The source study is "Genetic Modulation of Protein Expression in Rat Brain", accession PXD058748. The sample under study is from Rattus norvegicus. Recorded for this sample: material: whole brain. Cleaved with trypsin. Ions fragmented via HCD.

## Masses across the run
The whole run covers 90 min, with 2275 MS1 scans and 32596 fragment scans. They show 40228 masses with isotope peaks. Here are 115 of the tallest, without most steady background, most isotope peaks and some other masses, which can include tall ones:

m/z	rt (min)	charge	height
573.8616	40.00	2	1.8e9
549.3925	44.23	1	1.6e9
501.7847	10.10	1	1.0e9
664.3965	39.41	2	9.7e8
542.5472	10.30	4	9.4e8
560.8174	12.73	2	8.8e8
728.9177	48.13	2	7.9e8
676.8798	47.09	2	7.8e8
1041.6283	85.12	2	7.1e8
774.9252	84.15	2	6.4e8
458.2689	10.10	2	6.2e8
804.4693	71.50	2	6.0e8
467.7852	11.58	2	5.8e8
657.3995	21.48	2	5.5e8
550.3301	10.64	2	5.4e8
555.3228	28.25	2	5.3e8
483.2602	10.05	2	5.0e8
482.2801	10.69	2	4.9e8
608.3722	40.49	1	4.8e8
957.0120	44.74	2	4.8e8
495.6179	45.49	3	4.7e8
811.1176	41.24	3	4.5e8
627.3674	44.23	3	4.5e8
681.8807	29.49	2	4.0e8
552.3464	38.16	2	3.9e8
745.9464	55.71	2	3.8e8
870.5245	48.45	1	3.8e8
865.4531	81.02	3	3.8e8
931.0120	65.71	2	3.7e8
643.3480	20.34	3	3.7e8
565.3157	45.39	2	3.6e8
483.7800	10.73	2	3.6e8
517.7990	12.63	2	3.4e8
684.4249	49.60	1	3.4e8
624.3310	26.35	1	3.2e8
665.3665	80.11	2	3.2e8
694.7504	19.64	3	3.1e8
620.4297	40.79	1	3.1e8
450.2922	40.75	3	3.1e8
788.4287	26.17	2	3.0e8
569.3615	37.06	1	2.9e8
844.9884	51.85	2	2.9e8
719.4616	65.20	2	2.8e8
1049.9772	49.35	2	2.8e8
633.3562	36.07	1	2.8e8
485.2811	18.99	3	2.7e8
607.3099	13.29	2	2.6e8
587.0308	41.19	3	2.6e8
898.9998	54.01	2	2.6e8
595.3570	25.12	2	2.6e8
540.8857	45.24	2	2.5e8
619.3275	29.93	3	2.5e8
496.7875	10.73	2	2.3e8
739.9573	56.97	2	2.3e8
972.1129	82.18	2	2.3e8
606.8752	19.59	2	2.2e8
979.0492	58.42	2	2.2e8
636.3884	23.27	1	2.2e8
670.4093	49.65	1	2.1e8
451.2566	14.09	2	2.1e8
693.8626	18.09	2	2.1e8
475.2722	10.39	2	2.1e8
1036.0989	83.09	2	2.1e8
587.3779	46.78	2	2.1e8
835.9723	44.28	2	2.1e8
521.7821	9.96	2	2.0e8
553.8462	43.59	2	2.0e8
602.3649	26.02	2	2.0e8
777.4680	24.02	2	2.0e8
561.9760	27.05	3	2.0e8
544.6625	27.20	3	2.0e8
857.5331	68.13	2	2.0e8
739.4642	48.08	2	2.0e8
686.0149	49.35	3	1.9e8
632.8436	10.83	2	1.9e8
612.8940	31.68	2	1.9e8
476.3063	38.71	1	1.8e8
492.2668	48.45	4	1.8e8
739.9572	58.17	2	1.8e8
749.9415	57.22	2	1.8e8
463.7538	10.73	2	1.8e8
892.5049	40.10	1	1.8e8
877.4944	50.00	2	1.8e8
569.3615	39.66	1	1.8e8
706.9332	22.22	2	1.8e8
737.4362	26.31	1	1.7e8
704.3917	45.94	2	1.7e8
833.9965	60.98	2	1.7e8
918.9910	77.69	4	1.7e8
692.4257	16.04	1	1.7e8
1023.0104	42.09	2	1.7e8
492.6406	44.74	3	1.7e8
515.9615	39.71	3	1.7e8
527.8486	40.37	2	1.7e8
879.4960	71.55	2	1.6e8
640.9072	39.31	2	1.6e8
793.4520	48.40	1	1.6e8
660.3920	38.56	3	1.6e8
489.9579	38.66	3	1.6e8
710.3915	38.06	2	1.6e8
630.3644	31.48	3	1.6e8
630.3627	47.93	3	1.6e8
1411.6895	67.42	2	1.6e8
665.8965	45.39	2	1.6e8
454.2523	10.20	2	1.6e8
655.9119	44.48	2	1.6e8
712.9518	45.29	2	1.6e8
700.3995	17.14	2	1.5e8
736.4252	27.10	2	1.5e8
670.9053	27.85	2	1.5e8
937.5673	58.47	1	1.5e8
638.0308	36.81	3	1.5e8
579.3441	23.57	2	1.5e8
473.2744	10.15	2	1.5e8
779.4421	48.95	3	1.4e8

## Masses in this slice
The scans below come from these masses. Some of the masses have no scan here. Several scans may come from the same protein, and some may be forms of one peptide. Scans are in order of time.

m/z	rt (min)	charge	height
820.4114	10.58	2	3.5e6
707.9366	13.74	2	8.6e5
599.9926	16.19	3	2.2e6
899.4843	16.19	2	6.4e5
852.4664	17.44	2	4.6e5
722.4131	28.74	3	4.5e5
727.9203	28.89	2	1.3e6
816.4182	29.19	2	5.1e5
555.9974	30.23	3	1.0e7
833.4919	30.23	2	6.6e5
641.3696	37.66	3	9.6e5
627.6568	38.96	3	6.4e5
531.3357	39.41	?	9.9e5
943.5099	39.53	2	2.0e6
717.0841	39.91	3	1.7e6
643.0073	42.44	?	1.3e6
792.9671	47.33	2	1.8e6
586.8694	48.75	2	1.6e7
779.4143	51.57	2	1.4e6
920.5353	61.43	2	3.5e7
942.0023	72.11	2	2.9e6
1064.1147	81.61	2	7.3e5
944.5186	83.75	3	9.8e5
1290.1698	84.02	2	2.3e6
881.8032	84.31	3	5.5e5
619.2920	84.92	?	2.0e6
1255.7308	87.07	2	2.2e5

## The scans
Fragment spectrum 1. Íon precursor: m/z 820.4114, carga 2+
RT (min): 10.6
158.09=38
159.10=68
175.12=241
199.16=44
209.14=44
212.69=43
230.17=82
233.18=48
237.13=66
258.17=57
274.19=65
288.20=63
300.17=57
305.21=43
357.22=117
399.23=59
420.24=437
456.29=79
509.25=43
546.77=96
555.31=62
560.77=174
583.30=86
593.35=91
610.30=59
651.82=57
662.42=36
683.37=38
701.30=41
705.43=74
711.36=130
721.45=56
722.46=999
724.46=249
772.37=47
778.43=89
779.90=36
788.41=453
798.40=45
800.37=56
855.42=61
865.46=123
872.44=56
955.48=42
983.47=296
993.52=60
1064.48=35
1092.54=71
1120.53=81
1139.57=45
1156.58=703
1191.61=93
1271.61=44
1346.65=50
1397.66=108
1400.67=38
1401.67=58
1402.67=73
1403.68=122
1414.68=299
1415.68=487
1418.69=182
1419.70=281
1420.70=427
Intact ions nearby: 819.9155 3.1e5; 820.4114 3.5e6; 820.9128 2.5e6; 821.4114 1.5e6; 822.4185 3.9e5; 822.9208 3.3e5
Ions assigned:
- y1 +R, 175.12
- y2 +V, 274.19
- b1 +[TMTpro]-D, 420.24
- b2 +Y, 583.30
- b3 +Q, 711.36
- b4 +S, 798.40
- b5 +G, 855.42
- b6 +Q, 983.47
- b7 +H, 1120.53
- b7++, 560.77
- b8++ +V, 610.30
- y1-NH3, 158.09
- y3-CH4SO, 357.22
- y4-CH4SO, 456.29
- y5-CH4SO, 593.35
- y7-CH4SO, 778.43
- y8-CH4SO, 865.46
- y9-CH4SO, 993.52
- y10-CH4SO, 1156.58
- a2, 555.31
- a3, 683.37
- a6, 955.48
- a7, 1092.54
- precursor-CH4SO++, 788.41
- tag ion, 305.21
Likeliest peptide: [TMTpro]-DYQSGQHVM[Oxidation]VR
How sure: 99%

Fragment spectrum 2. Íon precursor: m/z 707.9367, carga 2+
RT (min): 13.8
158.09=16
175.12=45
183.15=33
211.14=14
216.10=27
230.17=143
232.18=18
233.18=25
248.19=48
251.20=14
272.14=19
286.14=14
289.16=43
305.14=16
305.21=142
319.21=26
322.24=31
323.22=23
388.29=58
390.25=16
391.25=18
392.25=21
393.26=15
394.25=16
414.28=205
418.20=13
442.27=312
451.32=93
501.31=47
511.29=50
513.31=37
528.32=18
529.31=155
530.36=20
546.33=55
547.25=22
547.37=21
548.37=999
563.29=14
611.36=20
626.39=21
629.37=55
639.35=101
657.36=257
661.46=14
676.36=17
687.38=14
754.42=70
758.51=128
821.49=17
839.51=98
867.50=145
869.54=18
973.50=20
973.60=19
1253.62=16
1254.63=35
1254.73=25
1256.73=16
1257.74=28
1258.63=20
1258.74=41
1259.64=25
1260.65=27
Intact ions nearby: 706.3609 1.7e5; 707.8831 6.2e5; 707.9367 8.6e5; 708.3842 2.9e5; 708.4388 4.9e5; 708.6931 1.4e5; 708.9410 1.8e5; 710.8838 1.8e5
Ions assigned:
- y1 +K[TMTpro], 451.32
- y2 +P, 548.37
- y3 +I, 661.46
- y4 +P, 758.51
- y6 +SQ, 973.60
- b1 +[TMTpro]-H, 442.27
- b2 +S, 529.31
- b3 +Q, 657.36
- b4 +P, 754.42
- b5 +I, 867.50
- y2-H2O, 530.36
- y5-NH3, 869.54
- b2-H2O, 511.29
- b3-H2O, 639.35
- a1, 414.28
- a2, 501.31
- a3, 629.37
- a5, 839.51
- internal-PI-CO, 183.15
- internal-PI, 211.14
- internal-SQ, 216.10
- tag ion, 305.21
Likeliest peptide: [TMTpro]-HSQPIPK[TMTpro]
How sure: 99%
Probably co-isolated: [TMTpro]-HALLEEENR (2+), giving y1 175.12, y2 289.16, y3 418.20, b2 513.31, y4 547.25, b3 626.39, y8 973.50

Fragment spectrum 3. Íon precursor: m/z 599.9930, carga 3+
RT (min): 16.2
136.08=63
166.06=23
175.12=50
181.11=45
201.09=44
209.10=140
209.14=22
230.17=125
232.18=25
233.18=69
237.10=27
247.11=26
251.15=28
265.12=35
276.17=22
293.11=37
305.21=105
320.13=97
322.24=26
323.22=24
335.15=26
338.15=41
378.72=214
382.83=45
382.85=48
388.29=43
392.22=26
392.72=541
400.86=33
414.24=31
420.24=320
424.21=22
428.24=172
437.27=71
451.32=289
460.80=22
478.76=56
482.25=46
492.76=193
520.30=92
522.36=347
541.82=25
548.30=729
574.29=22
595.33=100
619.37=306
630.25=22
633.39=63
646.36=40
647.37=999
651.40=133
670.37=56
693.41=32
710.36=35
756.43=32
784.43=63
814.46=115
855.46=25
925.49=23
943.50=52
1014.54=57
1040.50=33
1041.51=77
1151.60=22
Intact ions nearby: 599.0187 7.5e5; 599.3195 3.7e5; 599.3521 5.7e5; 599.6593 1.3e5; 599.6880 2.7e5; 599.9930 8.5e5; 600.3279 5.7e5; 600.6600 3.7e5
Ions assigned:
- y1 +K[TMTpro], 451.32
- y2 +A, 522.36
- y3 +E, 651.40
- y4 +Y, 814.46
- y5 +E, 943.50
- y6 +A, 1014.54
- y7 +H, 1151.60
- b1 +[TMTpro]-D, 420.24
- b2 +Q, 548.30
- b3 +V, 647.37
- b4 +H, 784.43
- b4++, 392.72
- b5 +A, 855.46
- b5++, 428.24
- b6++ +E, 492.76
- b7++ +Y, 574.29
- y3-H2O, 633.39
- y5-H2O, 925.49
- a2, 520.30
- a3, 619.37
- a4, 756.43
- internal-HA-CO, 181.11
- internal-AE, 201.09
- internal-HA, 209.10
- internal-EY-CO, 265.12
- internal-EY, 293.11
- internal-HAE-H2O, 320.13
- internal-HAE, 338.15
- immonium Y, 136.08
- tag ion, 305.21
Likeliest peptide: [TMTpro]-DQVHAEYEAK[TMTpro]
How sure: 99%

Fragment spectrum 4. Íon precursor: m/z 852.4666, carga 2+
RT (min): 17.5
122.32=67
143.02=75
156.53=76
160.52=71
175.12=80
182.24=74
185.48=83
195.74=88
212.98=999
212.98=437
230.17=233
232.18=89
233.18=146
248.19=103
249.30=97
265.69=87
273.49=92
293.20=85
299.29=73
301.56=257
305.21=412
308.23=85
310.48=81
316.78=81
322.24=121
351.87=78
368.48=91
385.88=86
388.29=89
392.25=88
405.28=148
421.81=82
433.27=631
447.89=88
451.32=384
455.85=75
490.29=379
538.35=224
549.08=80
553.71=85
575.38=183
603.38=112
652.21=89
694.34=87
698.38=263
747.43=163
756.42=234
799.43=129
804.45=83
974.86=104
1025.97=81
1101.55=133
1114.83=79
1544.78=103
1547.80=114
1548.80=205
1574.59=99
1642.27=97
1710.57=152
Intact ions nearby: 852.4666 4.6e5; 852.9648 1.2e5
Ions assigned:
- y1 +K[TMTpro], 451.32
- y2 +S, 538.35
- y3 +C[Carbamidomethyl], 698.38
- y4 +T, 799.43
- y8, 1101.55
- b1 +[TMTpro]-Q, 433.27
- b2 +G, 490.29
- b3 +L, 603.38
- b5 +GS, 747.43
- b6 +G, 804.45
- a1, 405.28
- a3, 575.38
- tag ion, 305.21
Likeliest peptide: [TMTpro]-QGLGSGTTC[Carbamidomethyl]SK[TMTpro]
How sure: 99%

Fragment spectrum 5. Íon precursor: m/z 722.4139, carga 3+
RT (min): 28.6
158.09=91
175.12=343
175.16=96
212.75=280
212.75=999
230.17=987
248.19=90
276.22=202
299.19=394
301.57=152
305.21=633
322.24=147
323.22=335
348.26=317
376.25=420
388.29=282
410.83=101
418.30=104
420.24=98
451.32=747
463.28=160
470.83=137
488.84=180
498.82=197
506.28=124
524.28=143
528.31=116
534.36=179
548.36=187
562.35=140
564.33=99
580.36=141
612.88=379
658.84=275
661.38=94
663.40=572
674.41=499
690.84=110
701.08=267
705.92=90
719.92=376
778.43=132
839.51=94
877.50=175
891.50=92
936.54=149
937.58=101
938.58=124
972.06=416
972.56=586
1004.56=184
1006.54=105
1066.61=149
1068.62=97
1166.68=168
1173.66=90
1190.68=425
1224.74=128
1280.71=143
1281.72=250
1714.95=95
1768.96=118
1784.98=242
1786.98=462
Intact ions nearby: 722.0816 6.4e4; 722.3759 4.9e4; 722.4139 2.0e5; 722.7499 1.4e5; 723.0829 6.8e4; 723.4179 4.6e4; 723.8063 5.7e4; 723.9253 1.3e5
Ions assigned:
- y1 +K[TMTpro], 451.32
- y2 +E, 580.36
- b1 +[TMTpro]-A, 376.25
- b2 +S, 463.28
- b3 +T, 564.33
- b4++ +K[TMTpro], 498.82
- b5++ +V, 548.36
- b6 +E, 1224.74
- b6++, 612.88
- b8++ +VD, 719.92
- y2-H2O, 562.35
- y3-CH4SO, 663.40
- y4-CH4SO, 778.43
- y5-CH4SO, 877.50
- y6-CH4SO, 1006.54
- a1, 348.26
- precursor-CH4SO+++, 701.08
- tag ion, 305.21
Likeliest peptide: [TMTpro]-ASTK[TMTpro]VEVDM[Oxidation]EK[TMTpro]
How sure: 99%

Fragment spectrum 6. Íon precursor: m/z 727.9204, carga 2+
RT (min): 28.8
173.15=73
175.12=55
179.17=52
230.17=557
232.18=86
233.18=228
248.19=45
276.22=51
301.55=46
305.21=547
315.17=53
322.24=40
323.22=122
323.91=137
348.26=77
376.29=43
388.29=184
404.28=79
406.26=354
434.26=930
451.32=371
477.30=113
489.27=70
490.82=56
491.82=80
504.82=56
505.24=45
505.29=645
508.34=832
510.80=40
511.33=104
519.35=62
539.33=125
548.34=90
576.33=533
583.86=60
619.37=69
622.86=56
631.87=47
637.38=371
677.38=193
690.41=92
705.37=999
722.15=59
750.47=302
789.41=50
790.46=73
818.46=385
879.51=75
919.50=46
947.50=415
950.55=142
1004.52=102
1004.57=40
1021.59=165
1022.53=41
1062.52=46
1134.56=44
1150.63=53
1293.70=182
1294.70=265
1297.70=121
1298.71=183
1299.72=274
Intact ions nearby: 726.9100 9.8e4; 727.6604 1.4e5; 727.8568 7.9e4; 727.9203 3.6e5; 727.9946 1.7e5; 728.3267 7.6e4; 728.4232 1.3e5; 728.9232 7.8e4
Ions assigned:
- y1 +K[TMTpro], 451.32
- y2 +G, 508.34
- y3 +E, 637.38
- y4 +L, 750.47
- y5 +E, 879.51
- y6 +A, 950.55
- y7 +A, 1021.59
- b1 +[TMTpro]-E, 434.26
- b2 +A, 505.29
- b3 +A, 576.33
- b4 +E, 705.37
- b5 +L, 818.46
- b6 +E, 947.50
- b7 +G, 1004.52
- y3-H2O, 619.37
- a1, 406.26
- a2, 477.30
- a3, 548.34
- a4, 677.38
- a5, 790.46
- a6, 919.50
- tag ion, 305.21
Likeliest peptide: [TMTpro]-EAAELEGK[TMTpro]
How sure: 99%

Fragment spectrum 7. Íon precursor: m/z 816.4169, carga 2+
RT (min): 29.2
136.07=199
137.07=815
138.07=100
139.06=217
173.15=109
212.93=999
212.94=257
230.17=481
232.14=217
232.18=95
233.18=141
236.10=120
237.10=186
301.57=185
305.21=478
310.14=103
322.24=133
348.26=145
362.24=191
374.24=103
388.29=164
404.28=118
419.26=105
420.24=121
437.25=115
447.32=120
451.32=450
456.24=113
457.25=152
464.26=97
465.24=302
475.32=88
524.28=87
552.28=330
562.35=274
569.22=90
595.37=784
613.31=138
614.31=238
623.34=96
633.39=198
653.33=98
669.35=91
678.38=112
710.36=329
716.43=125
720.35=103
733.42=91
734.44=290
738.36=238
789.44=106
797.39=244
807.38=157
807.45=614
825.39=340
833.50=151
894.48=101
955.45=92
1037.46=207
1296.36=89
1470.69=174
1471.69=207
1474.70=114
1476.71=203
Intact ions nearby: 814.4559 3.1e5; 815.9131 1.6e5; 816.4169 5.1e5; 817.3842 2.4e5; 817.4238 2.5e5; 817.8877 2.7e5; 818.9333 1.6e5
Ions assigned:
- y1 +K[TMTpro], 451.32
- y3 +GS, 595.37
- y5 +PD, 807.45
- y6 +S, 894.48
- b1 +[TMTpro]-C[Carbamidomethyl], 465.24
- b2 +S, 552.28
- b3 +W, 738.36
- b4 +S, 825.39
- b6 +PD, 1037.46
- y5-H2O, 789.44
- b3-H2O, 720.35
- b4-H2O, 807.38
- a1, 437.25
- a2, 524.28
- a3, 710.36
- a4, 797.39
- tag ion, 305.21
Likeliest peptide: [TMTpro]-C[Carbamidomethyl]SWSPDGSK[TMTpro]
How sure: 99%

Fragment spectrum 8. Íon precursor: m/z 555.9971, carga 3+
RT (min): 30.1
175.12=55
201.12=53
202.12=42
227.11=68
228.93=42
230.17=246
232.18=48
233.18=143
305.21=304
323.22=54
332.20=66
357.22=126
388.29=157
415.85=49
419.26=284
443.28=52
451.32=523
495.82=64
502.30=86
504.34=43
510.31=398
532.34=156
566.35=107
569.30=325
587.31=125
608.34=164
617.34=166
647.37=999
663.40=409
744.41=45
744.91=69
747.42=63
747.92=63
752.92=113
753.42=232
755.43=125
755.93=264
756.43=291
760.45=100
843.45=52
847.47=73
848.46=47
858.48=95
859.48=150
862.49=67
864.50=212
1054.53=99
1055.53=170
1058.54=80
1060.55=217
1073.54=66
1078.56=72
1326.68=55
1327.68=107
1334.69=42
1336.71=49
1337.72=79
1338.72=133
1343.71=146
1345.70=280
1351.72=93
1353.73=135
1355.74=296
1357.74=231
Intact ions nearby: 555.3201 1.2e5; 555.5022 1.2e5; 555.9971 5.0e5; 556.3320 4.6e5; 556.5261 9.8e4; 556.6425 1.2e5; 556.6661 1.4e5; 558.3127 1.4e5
Ions assigned:
- y1 +K[TMTpro], 451.32
- y2 +D, 566.35
- y3 +P, 663.40
- y3++, 332.20
- y6++ +ISR, 510.31
- b1 +[TMTpro]-N, 419.26
- b2 +L, 532.34
- b3 +D, 647.37
- b4 +I, 760.45
- b6++ +SR, 502.30
- b8++ +PD, 608.34
- a2, 504.34
- internal-ISR, 357.22
- tag ion, 305.21
Likeliest peptide: [TMTpro]-NLDISRPDK[TMTpro]
How sure: 99%

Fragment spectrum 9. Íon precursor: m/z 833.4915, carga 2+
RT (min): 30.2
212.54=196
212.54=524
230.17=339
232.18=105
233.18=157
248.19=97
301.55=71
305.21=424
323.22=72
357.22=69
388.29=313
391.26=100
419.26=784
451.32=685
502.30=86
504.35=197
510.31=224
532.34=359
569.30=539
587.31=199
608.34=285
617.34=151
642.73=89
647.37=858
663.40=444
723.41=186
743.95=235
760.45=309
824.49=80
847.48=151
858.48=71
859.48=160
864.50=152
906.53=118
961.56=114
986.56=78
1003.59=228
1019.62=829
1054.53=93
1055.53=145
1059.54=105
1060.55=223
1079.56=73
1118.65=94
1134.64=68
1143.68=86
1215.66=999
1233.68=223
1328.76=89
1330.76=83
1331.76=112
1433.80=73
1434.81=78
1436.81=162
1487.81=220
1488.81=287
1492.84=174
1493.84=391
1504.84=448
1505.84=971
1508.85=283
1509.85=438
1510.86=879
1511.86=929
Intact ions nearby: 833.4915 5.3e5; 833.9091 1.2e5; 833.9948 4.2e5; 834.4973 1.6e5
Same neutral mass as scan 8, at another charge and at about the same time. Shared peaks include scan 8's b2, b3, b4, b6++, b8++, y1, y3 and y6++.
Ions assigned:
- y1 +K[TMTpro], 451.32
- y3 +PD, 663.40
- y5 +SR, 906.53
- y6 +I, 1019.62
- y6++, 510.31
- y7 +D, 1134.64
- b1 +[TMTpro]-N, 419.26
- b2 +L, 532.34
- b3 +D, 647.37
- b4 +I, 760.45
- b5 +S, 847.48
- b6 +R, 1003.59
- b6++, 502.30
- b8 +PD, 1215.66
- b8++, 608.34
- b6-NH3, 986.56
- a1, 391.26
- a2, 504.35
- precursor-H2O++, 824.49
- internal-ISR, 357.22
- tag ion, 305.21
Likeliest peptide: [TMTpro]-NLDISRPDK[TMTpro]
How sure: 99%

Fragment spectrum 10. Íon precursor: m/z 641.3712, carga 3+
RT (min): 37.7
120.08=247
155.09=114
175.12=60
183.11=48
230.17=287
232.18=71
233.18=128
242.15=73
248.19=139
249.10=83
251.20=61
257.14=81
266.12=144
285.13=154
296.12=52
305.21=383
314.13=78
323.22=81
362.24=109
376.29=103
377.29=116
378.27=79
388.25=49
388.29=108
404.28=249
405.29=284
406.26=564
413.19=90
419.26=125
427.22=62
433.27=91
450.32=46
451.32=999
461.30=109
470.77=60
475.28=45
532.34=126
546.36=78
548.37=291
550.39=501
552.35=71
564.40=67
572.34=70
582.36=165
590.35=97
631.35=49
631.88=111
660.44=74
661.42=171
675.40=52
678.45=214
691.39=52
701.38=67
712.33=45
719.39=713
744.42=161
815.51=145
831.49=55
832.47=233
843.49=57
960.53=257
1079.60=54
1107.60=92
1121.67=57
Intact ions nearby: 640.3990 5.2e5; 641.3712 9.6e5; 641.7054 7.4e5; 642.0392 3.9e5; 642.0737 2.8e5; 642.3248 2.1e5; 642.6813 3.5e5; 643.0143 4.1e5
Ions assigned:
- y1 +K[TMTpro], 451.32
- y2 +V, 550.39
- y3 +Q, 678.45
- y4 +H, 815.51
- b1 +[TMTpro]-T, 406.26
- b3 +PS, 590.35
- b4 +E, 719.39
- b5 +I, 832.47
- b6 +Q, 960.53
- b7 +F, 1107.60
- y3-H2O, 660.44
- y3-NH3, 661.42
- b3-H2O, 572.34
- b4-H2O, 701.38
- a1, 378.27
- a4, 691.39
- a7, 1079.60
- internal-IQ, 242.15
- internal-FH-CO, 257.14
- internal-HQ, 266.12
- internal-FH, 285.13
- internal-PSE-H2O, 296.12
- internal-PSE, 314.13
- internal-QFH, 413.19
- internal-PSEI, 427.22
- immonium F, 120.08
- tag ion, 305.21
Likeliest peptide: [TMTpro]-TPSEIQFHQVK[TMTpro]
How sure: 99%

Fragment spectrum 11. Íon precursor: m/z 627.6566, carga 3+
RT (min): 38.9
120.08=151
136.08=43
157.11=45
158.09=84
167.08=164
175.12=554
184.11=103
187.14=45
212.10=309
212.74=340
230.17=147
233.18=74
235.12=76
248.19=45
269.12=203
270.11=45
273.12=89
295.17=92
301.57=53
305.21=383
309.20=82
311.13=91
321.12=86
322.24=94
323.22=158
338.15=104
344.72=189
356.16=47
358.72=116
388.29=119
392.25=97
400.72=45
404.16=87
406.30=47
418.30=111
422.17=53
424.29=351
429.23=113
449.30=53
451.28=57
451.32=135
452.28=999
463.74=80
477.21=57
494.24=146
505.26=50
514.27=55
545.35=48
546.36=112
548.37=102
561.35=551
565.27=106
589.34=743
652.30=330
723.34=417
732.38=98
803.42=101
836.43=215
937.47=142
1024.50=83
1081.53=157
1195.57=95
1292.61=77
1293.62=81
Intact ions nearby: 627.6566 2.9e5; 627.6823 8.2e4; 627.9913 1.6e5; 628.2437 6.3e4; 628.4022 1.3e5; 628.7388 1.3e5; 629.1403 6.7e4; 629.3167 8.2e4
Ions assigned:
- y1 +R, 175.12
- y4 +GFD, 494.24
- y5 +A, 565.27
- y6 +S, 652.30
- y7 +A, 723.34
- y8 +L, 836.43
- y9 +T, 937.47
- y10 +S, 1024.50
- y11 +G, 1081.53
- y12 +N, 1195.57
- y13 +P, 1292.61
- b1 +[TMTpro]-F, 452.28
- b2 +H, 589.34
- b2++, 295.17
- b4++ +PN, 400.72
- b5++ +G, 429.23
- y1-H2O, 157.11
- y1-NH3, 158.09
- y2-NH3, 273.12
- y4-NH3, 477.21
- b6-H2O++, 463.74
- b7-H2O++, 514.27
- a1, 424.29
- a2, 561.35
- internal-PN-CO, 184.11
- internal-PN, 212.10
- internal-HP, 235.12
- internal-PNG, 269.12
- internal-PNGS, 356.16
- immonium F, 120.08
- tag ion, 305.21
- y13 M+1, 1293.62
Likeliest peptide: [TMTpro]-FHPNGSTLASAGFDR
How sure: 99%

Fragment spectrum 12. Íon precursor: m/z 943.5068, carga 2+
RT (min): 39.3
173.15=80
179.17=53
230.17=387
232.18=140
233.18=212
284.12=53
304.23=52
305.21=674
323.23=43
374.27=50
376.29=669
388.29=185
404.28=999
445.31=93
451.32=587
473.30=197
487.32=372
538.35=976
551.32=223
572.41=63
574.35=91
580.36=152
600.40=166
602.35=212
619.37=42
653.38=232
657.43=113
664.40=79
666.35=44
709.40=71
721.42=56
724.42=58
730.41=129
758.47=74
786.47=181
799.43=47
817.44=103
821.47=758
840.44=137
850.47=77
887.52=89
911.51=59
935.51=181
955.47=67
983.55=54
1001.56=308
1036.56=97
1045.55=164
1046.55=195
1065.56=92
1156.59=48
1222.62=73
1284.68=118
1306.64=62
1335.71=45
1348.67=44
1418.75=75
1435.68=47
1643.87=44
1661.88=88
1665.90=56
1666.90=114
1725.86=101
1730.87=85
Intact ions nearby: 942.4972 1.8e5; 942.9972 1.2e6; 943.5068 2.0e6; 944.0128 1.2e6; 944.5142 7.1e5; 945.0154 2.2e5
Ions assigned:
- y1 +K[TMTpro], 451.32
- y2 +S, 538.35
- y3 +D, 653.38
- y4 +A, 724.42
- y5 +P, 821.47
- y6 +N, 935.51
- y7 +T, 1036.56
- y9 +GE, 1222.62
- y10 +L, 1335.71
- b1 +[TMTpro]-V, 404.28
- b2 +M[Oxidation], 551.32
- b3 +L, 664.40
- b4 +G, 721.42
- b5 +E, 850.47
- b7 +TN, 1065.56
- b10 +PAD, 1348.67
- y11-CH4SO, 1418.75
- b2-CH4SO, 487.32
- b3-CH4SO, 600.40
- b4-CH4SO, 657.43
- b5-CH4SO, 786.47
- b6-CH4SO, 887.52
- b7-CH4SO, 1001.56
- b10-CH4SO, 1284.68
- a1, 376.29
- precursor-CH4SO++, 911.51
- internal-PAD, 284.12
- tag ion, 305.21
Likeliest peptide: [TMTpro]-VM[Oxidation]LGETNPADSK[TMTpro]
How sure: 90%

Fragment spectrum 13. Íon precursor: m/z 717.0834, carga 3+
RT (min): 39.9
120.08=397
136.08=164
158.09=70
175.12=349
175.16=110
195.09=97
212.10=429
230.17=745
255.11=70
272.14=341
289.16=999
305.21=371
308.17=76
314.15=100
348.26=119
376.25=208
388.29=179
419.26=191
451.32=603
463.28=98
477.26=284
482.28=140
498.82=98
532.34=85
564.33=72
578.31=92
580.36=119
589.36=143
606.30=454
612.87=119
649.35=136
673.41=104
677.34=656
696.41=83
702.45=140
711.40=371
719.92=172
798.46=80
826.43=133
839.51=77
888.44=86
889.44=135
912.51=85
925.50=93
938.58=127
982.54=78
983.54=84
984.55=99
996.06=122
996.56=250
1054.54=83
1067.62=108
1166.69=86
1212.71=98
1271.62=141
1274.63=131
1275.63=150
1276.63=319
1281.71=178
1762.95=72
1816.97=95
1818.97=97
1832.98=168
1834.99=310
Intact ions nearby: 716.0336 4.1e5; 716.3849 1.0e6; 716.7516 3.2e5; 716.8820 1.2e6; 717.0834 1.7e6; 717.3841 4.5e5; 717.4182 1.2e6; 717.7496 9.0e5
Compared with scan 5, the neutral mass is about 15.99 Da lighter. Shared peaks include scan 5's b1, b2, b3, b4++, b6++, b8++, y1 and y2.
Ions assigned:
- y1 +K[TMTpro], 451.32
- y2 +E, 580.36
- y3 +M, 711.40
- y4 +D, 826.43
- y5 +V, 925.50
- y6 +E, 1054.54
- b1 +[TMTpro]-A, 376.25
- b2 +S, 463.28
- b3 +T, 564.33
- b4++ +K[TMTpro], 498.82
- b6++ +VE, 612.87
- b8++ +VD, 719.92
- a1, 348.26
- tag ion, 305.21
Likeliest peptide: [TMTpro]-ASTK[TMTpro]VEVDMEK[TMTpro]
How sure: 99%

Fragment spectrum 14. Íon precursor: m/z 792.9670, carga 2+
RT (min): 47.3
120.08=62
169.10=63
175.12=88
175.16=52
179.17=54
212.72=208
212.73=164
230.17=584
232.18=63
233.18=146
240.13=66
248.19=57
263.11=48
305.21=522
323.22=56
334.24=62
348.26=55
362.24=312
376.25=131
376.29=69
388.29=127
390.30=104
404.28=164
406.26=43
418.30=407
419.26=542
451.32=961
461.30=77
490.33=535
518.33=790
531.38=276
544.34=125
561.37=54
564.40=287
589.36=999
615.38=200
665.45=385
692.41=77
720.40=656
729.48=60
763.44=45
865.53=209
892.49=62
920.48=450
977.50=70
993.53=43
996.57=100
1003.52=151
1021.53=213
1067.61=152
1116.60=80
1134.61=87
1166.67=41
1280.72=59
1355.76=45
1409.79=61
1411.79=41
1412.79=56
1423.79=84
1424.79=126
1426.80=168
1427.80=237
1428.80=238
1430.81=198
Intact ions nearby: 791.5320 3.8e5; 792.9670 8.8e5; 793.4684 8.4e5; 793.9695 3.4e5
Ions assigned:
- y1 +K[TMTpro], 451.32
- y2 +L, 564.40
- y3 +T, 665.45
- y5 +AE, 865.53
- y6 +M, 996.57
- y7 +A, 1067.61
- y8 +V, 1166.67
- b1 +[TMTpro]-G, 362.24
- b2 +G, 419.26
- b3 +V, 518.33
- b4 +A, 589.36
- b5 +M, 720.40
- b7 +AE, 920.48
- b8 +T, 1021.53
- b9 +L, 1134.61
- b8-H2O, 1003.52
- b9-H2O, 1116.60
- a1, 334.24
- a3, 490.33
- a4, 561.37
- a5, 692.41
- a7, 892.49
- a8, 993.53
- tag ion, 305.21
Likeliest peptide: [TMTpro]-GGVAMAETLK[TMTpro]
How sure: 99%

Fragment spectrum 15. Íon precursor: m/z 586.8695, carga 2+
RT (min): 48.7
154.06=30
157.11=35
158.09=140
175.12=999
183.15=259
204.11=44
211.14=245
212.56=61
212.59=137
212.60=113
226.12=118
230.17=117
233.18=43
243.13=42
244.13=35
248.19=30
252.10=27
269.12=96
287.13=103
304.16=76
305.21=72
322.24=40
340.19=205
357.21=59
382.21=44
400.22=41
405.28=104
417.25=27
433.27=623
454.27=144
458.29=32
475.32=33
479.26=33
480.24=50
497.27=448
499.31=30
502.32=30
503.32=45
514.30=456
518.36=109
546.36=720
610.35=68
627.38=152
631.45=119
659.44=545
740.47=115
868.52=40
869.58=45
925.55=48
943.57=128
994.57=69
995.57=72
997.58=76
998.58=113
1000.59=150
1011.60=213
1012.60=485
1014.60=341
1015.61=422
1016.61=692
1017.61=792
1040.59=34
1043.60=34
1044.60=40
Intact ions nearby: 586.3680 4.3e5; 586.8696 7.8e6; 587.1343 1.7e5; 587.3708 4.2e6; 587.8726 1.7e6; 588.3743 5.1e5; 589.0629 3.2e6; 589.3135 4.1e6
Ions assigned:
- y1 +R, 175.12
- y2 +E, 304.16
- y3 +L, 417.25
- y4 +P, 514.30
- y5 +L, 627.38
- y6 +L, 740.47
- b1 +[TMTpro]-Q, 433.27
- b2 +L, 546.36
- b3 +L, 659.44
- b5 +PL, 869.58
- y1-H2O, 157.11
- y1-NH3, 158.09
- y2-NH3, 287.13
- y3-NH3, 400.22
- y4-NH3, 497.27
- y5-NH3, 610.35
- a1, 405.28
- a2, 518.36
- a3, 631.45
- internal-LP-CO, 183.15
- internal-LP, 211.14
- internal-LE, 243.13
- internal-PLE, 340.19
- tag ion, 305.21
Likeliest peptide: [TMTpro]-QLLPLER
How sure: 99%

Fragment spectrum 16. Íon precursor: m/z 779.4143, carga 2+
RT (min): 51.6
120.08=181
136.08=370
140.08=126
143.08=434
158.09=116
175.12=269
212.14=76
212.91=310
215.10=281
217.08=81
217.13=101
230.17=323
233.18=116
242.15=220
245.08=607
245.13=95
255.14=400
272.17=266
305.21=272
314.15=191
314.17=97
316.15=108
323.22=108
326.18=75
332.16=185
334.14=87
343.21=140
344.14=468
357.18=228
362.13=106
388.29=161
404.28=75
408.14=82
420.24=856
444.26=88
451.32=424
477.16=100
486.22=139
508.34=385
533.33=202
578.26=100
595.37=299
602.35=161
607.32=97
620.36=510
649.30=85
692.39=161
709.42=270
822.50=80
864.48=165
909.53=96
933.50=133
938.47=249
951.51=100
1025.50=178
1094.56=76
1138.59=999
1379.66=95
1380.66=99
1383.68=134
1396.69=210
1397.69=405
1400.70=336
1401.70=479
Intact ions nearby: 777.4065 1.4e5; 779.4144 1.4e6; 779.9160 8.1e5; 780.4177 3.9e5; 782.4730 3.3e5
Ions assigned:
- y1 +R, 175.12
- y2 +P, 272.17
- y3 +A, 343.21
- y4 +T, 444.26
- y5 +Y, 607.32
- y8 +PFS, 938.47
- y9 +S, 1025.50
- y10 +I, 1138.59
- b1 +[TMTpro]-D, 420.24
- b2 +I, 533.33
- b3 +S, 620.36
- b5 +PF, 864.48
- b6 +S, 951.51
- y1-NH3, 158.09
- y2-NH3, 255.14
- y3-NH3, 326.18
- b3-H2O, 602.35
- b6-H2O, 933.50
- internal-SPF-H2O, 314.15
- internal-SPF, 332.16
- immonium F, 120.08
- immonium Y, 136.08
- tag ion, 305.21
Likeliest peptide: [TMTpro]-DISPFSYTAPR
How sure: 99%

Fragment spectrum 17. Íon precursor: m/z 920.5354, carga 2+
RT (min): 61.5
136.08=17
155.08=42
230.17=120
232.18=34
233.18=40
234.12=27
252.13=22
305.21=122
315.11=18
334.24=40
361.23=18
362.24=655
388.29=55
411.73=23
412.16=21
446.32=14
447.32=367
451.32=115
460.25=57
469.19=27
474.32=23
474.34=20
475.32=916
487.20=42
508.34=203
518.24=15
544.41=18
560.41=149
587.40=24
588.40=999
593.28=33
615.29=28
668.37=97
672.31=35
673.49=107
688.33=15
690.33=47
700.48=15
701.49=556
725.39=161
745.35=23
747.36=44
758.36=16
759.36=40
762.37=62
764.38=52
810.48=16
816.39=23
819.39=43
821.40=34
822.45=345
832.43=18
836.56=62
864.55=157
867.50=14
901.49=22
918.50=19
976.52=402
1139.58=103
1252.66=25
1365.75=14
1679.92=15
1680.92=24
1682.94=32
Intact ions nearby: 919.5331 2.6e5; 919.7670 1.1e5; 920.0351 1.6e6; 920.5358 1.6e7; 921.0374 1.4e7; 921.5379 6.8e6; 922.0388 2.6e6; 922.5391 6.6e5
Ions assigned:
- y1 +K[TMTpro], 451.32
- y2 +G, 508.34
- y3 +C[Carbamidomethyl], 668.37
- y4 +G, 725.39
- y5 +P, 822.45
- y6++ +P, 460.25
- y7 +G, 976.52
- y8 +Y, 1139.58
- y9 +L, 1252.66
- y10 +L, 1365.75
- b1 +[TMTpro]-G, 362.24
- b2 +I, 475.32
- b3 +L, 588.40
- b4 +L, 701.49
- b5 +Y, 864.55
- a1, 334.24
- a2, 447.32
- a3, 560.41
- a4, 673.49
- a5, 836.56
- internal-GP, 155.08
- internal-GPP, 252.13
- internal-PGC[Carbamidomethyl], 315.11
- internal-PPGC[Carbamidomethyl], 412.16
- internal-PPGC[Carbamidomethyl]G, 469.19
- immonium Y, 136.08
- tag ion, 305.21
Likeliest peptide: [TMTpro]-GILLYGPPGC[Carbamidomethyl]GK[TMTpro]
How sure: 99%

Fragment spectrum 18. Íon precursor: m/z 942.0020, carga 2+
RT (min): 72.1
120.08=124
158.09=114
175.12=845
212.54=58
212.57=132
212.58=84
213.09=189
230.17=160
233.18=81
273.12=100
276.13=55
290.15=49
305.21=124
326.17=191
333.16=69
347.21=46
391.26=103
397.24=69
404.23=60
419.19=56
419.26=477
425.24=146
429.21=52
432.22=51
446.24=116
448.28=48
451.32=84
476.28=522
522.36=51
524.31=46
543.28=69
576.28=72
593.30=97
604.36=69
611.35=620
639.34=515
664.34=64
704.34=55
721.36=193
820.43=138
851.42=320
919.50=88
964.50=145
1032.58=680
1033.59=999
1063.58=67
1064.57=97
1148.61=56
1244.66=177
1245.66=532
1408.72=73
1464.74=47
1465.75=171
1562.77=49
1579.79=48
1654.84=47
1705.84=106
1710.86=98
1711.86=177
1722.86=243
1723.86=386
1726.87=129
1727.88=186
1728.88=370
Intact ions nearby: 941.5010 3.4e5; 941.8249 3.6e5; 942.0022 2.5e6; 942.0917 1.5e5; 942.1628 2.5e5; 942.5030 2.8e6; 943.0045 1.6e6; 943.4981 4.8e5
Ions assigned:
- y1 +R, 175.12
- y2 +D, 290.15
- y4 +GV, 446.24
- y5 +F, 593.30
- y6 +A, 664.34
- y7 +G, 721.36
- y8 +V, 820.43
- y9 +V, 919.50
- y10 +L, 1032.58
- y12 +PD, 1244.66
- y14 +GY, 1464.74
- b1 +[TMTpro]-N, 419.26
- b2 +G, 476.28
- b3 +Y, 639.34
- b5 +PD, 851.42
- b6 +L, 964.50
- b7 +V, 1063.58
- y1-NH3, 158.09
- y2-NH3, 273.12
- y4-NH3, 429.21
- y5-NH3, 576.28
- y7-NH3, 704.34
- a1, 391.26
- a2, 448.28
- a3, 611.35
- internal-PD, 213.09
- internal-GAF, 276.13
- internal-PDL, 326.17
- internal-GAFG, 333.16
- internal-FGVD, 419.19
- internal-PDLV, 425.24
- internal-PDLVV, 524.31
- immonium F, 120.08
- tag ion, 305.21
Likeliest peptide: [TMTpro]-NGYPDLVVGAFGVDR
How sure: 99%

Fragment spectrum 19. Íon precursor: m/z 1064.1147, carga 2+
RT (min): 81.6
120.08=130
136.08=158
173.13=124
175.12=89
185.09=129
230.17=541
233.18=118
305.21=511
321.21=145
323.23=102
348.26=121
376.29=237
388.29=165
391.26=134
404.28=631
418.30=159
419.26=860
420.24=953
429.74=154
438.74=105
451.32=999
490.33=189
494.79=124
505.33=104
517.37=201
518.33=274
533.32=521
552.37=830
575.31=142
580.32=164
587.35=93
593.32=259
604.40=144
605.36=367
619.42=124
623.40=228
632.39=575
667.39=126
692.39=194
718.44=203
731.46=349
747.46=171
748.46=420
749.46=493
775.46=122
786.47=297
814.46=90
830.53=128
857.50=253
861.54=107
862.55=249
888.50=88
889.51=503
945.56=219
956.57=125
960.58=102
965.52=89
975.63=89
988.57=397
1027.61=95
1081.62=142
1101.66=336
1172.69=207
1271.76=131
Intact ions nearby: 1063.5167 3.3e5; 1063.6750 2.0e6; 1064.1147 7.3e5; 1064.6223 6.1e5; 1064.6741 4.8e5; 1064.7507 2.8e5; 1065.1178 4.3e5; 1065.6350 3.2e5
Ions assigned:
- y1 +K[TMTpro], 451.32
- y2 +T, 552.37
- y3 +D, 667.39
- y4 +F, 814.46
- y7 +PGL, 1081.62
- b1 +[TMTpro]-D, 420.24
- b2 +L, 533.32
- b3 +V, 632.39
- b4 +V, 731.46
- b5 +V, 830.53
- b6 +D, 945.56
- a2, 505.33
- a3, 604.40
- immonium F, 120.08
- tag ion, 305.21
Likeliest peptide: [TMTpro]-DLVVVDTPGLFDTK[TMTpro]
How sure: 99%

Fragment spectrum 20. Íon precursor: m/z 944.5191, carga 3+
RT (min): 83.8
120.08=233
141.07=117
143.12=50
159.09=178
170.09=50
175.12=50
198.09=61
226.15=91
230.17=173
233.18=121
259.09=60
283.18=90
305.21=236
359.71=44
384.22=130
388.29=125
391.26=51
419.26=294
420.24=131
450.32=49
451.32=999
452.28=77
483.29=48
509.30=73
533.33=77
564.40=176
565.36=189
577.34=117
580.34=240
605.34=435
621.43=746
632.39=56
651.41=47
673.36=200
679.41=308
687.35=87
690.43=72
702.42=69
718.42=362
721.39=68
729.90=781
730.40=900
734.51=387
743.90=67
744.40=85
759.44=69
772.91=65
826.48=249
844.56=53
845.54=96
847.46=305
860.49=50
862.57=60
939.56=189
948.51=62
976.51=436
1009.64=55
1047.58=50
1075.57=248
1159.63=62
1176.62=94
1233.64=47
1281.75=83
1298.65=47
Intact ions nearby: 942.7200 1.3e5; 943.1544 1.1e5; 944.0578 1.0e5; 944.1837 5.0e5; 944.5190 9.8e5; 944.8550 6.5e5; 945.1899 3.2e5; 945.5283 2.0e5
Ions assigned:
- y1 +K[TMTpro], 451.32
- y2 +L, 564.40
- y3 +G, 621.43
- y4 +L, 734.51
- y5 +Q, 862.57
- y6 +F, 1009.64
- y9 +GTN, 1281.75
- b1 +[TMTpro]-N, 419.26
- b2 +W, 605.34
- b3 +I, 718.42
- b4 +E, 847.46
- b5 +E, 976.51
- b6 +V, 1075.57
- b7 +T, 1176.62
- b8 +G, 1233.64
- y5-NH3, 845.54
- a1, 391.26
- a2, 577.34
- a3, 690.43
- a5, 948.51
- a6, 1047.58
- internal-EE, 259.09
- immonium F, 120.08
- immonium W, 159.09
- tag ion, 305.21
Likeliest peptide: [TMTpro]-NWIEEVTGM[Oxidation]GIGTNFQLGLK[TMTpro]
How sure: 90%

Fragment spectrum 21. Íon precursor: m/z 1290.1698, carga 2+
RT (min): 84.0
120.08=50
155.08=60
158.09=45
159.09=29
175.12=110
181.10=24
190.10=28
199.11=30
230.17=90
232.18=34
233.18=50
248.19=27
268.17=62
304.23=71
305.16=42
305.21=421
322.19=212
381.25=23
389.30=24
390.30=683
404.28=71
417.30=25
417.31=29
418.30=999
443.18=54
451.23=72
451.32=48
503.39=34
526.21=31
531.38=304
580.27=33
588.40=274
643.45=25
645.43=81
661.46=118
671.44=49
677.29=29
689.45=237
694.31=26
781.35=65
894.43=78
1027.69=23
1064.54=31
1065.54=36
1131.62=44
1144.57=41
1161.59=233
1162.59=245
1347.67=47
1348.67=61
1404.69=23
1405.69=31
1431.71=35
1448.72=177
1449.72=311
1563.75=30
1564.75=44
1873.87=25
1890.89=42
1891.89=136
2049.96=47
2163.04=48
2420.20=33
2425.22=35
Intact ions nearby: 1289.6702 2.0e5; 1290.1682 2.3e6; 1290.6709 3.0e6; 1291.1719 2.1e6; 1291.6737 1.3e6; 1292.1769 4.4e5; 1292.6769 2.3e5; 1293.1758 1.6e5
Ions assigned:
- y1 +R, 175.12
- y2 +F, 322.19
- y3 +E, 451.23
- y4 +E, 580.27
- y5 +N, 694.31
- y6 +S, 781.35
- y7 +L, 894.43
- y9 +GI, 1064.54
- y10 +P, 1161.59
- y11 +W, 1347.67
- y12 +T, 1448.72
- y13 +D, 1563.75
- y16 +PTE, 1890.89
- b1 +[TMTpro]-I, 418.30
- b2 +L, 531.38
- b3 +G, 588.40
- b4 +T, 689.45
- b8, 1131.62
- y1-NH3, 158.09
- y2-NH3, 305.16
- y5-NH3, 677.29
- y10-NH3, 1144.57
- y16-NH3, 1873.87
- b4-H2O, 671.44
- a1, 390.30
- a2, 503.39
- a4, 661.46
- internal-PG, 155.08
- internal-TP-H2O, 181.10
- internal-TP, 199.11
- internal-PGI, 268.17
- internal-PGIL, 381.25
- internal-PTED, 443.18
- immonium F, 120.08
- immonium W, 159.09
- tag ion, 305.21
- y9 M+1, 1065.54
- y10 M+1, 1162.59
- y11 M+1, 1348.67
- y12 M+1, 1449.72
- y13 M+1, 1564.75
Likeliest peptide: [TMTpro]-ILGTPTEDTWPGILSNEEFR
How sure: 99%

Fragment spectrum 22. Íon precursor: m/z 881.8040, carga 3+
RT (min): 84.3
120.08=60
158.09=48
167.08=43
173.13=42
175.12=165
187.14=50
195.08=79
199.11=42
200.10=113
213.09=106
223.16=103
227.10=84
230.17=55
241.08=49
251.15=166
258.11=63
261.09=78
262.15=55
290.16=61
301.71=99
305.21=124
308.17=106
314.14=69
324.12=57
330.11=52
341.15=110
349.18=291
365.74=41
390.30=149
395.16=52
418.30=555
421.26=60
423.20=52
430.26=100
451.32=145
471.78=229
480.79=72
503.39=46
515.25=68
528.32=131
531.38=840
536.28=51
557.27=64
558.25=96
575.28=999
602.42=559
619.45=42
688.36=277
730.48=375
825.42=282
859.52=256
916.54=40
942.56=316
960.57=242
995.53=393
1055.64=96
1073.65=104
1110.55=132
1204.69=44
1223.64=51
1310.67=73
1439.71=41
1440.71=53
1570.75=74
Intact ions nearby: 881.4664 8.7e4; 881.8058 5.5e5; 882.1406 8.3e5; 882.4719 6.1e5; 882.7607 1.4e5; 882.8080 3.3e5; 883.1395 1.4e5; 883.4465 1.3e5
Ions assigned:
- y1 +R, 175.12
- y2 +S, 262.15
- y3 +S, 349.18
- y5 +PE, 575.28
- y6 +L, 688.36
- y7 +H, 825.42
- y9 +GL, 995.53
- y10 +D, 1110.55
- y11 +L, 1223.64
- y12 +S, 1310.67
- y13 +E, 1439.71
- y14 +M, 1570.75
- b1 +[TMTpro]-L, 418.30
- b2 +I, 531.38
- b3 +A, 602.42
- b4 +Q, 730.48
- b5 +E, 859.52
- b6 +T, 960.57
- b7 +I, 1073.65
- b8 +M, 1204.69
- y1-NH3, 158.09
- y5-H2O, 557.27
- y5-NH3, 558.25
- b6-H2O, 942.56
- b7-H2O, 1055.64
- a1, 390.30
- a2, 503.39
- internal-PE-CO, 199.11
- internal-AQ, 200.10
- internal-LH-CO, 223.16
- internal-PE, 227.10
- internal-LH, 251.15
- internal-QE, 258.11
- internal-ME, 261.09
- internal-GLH, 308.17
- internal-PES, 314.14
- internal-GLHL, 421.26
- internal-DGLH, 423.20
- tag ion, 305.21
- y13 M+1, 1440.71
Likeliest peptide: [TMTpro]-LIAQETIMESLDGLHLPESSR
How sure: 99%

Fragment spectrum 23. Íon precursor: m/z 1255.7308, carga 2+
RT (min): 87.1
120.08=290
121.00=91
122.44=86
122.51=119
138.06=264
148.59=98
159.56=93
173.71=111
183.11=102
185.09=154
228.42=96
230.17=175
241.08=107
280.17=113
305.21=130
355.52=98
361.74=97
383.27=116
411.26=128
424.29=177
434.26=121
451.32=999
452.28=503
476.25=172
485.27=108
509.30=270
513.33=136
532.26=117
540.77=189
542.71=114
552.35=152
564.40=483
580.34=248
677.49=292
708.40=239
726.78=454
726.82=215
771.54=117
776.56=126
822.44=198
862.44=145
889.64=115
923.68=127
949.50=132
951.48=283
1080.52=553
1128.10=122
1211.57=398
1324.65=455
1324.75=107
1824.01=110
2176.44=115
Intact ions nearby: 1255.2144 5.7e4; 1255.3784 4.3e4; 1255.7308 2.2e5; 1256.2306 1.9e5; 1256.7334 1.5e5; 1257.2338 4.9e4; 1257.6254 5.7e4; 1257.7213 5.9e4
Ions assigned:
- y1 +K[TMTpro], 451.32
- y2 +L, 564.40
- y3 +L, 677.49
- y4 +V, 776.56
- y5 +L, 889.64
- b1 +[TMTpro]-F, 452.28
- b2 +G, 509.30
- b3 +A, 580.34
- b4 +Q, 708.40
- b5 +N, 822.44
- b6 +E, 951.48
- b7 +E, 1080.52
- b8 +M, 1211.57
- b9 +L, 1324.65
- a1, 424.29
- a3, 552.35
- internal-PS, 185.09
- internal-LPSI, 411.26
- immonium F, 120.08
- tag ion, 305.21
Likeliest peptide: [TMTpro]-FGAQNEEMLPSILVLLK[TMTpro]
How sure: 99%

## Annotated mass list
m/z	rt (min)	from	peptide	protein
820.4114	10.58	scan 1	[TMTpro]-DYQSGQHVM[Oxidation]VR	Nsf
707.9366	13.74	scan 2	[TMTpro]-HSQPIPK[TMTpro]	Pir
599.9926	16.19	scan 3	[TMTpro]-DQVHAEYEAK[TMTpro]	Snx30
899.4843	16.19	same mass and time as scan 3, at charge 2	[TMTpro]-DQVHAEYEAK[TMTpro]	Snx30
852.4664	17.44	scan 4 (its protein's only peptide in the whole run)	[TMTpro]-QGLGSGTTC[Carbamidomethyl]SK[TMTpro]	Cul9 (rests on one peptide)
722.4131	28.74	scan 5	[TMTpro]-ASTK[TMTpro]VEVDM[Oxidation]EK[TMTpro]	Nsf
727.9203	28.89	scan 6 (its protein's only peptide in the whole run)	[TMTpro]-EAAELEGK[TMTpro]	Acin1 (rests on one peptide)
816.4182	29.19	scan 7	[TMTpro]-C[Carbamidomethyl]SWSPDGSK[TMTpro]	Snrnp40
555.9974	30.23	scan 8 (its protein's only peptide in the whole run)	[TMTpro]-NLDISRPDK[TMTpro]	Stt3a (rests on one peptide)
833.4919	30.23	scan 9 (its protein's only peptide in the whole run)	[TMTpro]-NLDISRPDK[TMTpro]	Stt3a (rests on one peptide)
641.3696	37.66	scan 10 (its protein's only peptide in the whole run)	[TMTpro]-TPSEIQFHQVK[TMTpro]	Map4k2 (rests on one peptide)
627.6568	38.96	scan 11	[TMTpro]-FHPNGSTLASAGFDR	Snrnp40
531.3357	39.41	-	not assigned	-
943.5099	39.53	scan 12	[TMTpro]-VM[Oxidation]LGETNPADSK[TMTpro]	-
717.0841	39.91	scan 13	[TMTpro]-ASTK[TMTpro]VEVDMEK[TMTpro]	Nsf
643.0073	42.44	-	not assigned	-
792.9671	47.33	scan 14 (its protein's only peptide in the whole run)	[TMTpro]-GGVAMAETLK[TMTpro]	Rangap1 (rests on one peptide)
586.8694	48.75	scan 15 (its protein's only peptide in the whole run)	[TMTpro]-QLLPLER	Camkk1 (rests on one peptide)
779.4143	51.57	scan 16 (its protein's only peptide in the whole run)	[TMTpro]-DISPFSYTAPR	Integrin beta (A6IRK0) (rests on one peptide)
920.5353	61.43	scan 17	[TMTpro]-GILLYGPPGC[Carbamidomethyl]GK[TMTpro]	Nsf
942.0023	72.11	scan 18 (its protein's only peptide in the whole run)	[TMTpro]-NGYPDLVVGAFGVDR	Itgav (rests on one peptide)
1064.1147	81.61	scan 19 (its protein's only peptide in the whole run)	[TMTpro]-DLVVVDTPGLFDTK[TMTpro]	Gimap9 (rests on one peptide)
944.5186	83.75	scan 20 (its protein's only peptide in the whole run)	[TMTpro]-NWIEEVTGM[Oxidation]GIGTNFQLGLK[TMTpro]	Cnn3 (rests on one peptide)
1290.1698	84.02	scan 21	[TMTpro]-ILGTPTEDTWPGILSNEEFR	Cdk16
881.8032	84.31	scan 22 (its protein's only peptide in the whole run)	[TMTpro]-LIAQETIMESLDGLHLPESSR	Casd1 (rests on one peptide)
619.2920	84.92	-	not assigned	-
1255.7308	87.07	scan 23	[TMTpro]-FGAQNEEMLPSILVLLK[TMTpro]	Copg1

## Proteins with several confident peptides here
- Scans 1, 5, 13 and 17: 3 peptides of Vesicle-fusing ATPase (Nsf, Q9QUL6). These scans cover residues 28-38, 255-266 and 459-469 of its 744 residues.
- Scans 7 and 11: 2 peptides of U5 small nuclear ribonucleoprotein 40 kDa protein (Snrnp40, D4A944). These scans cover residues 117-131 and 334-342 of its 400 residues.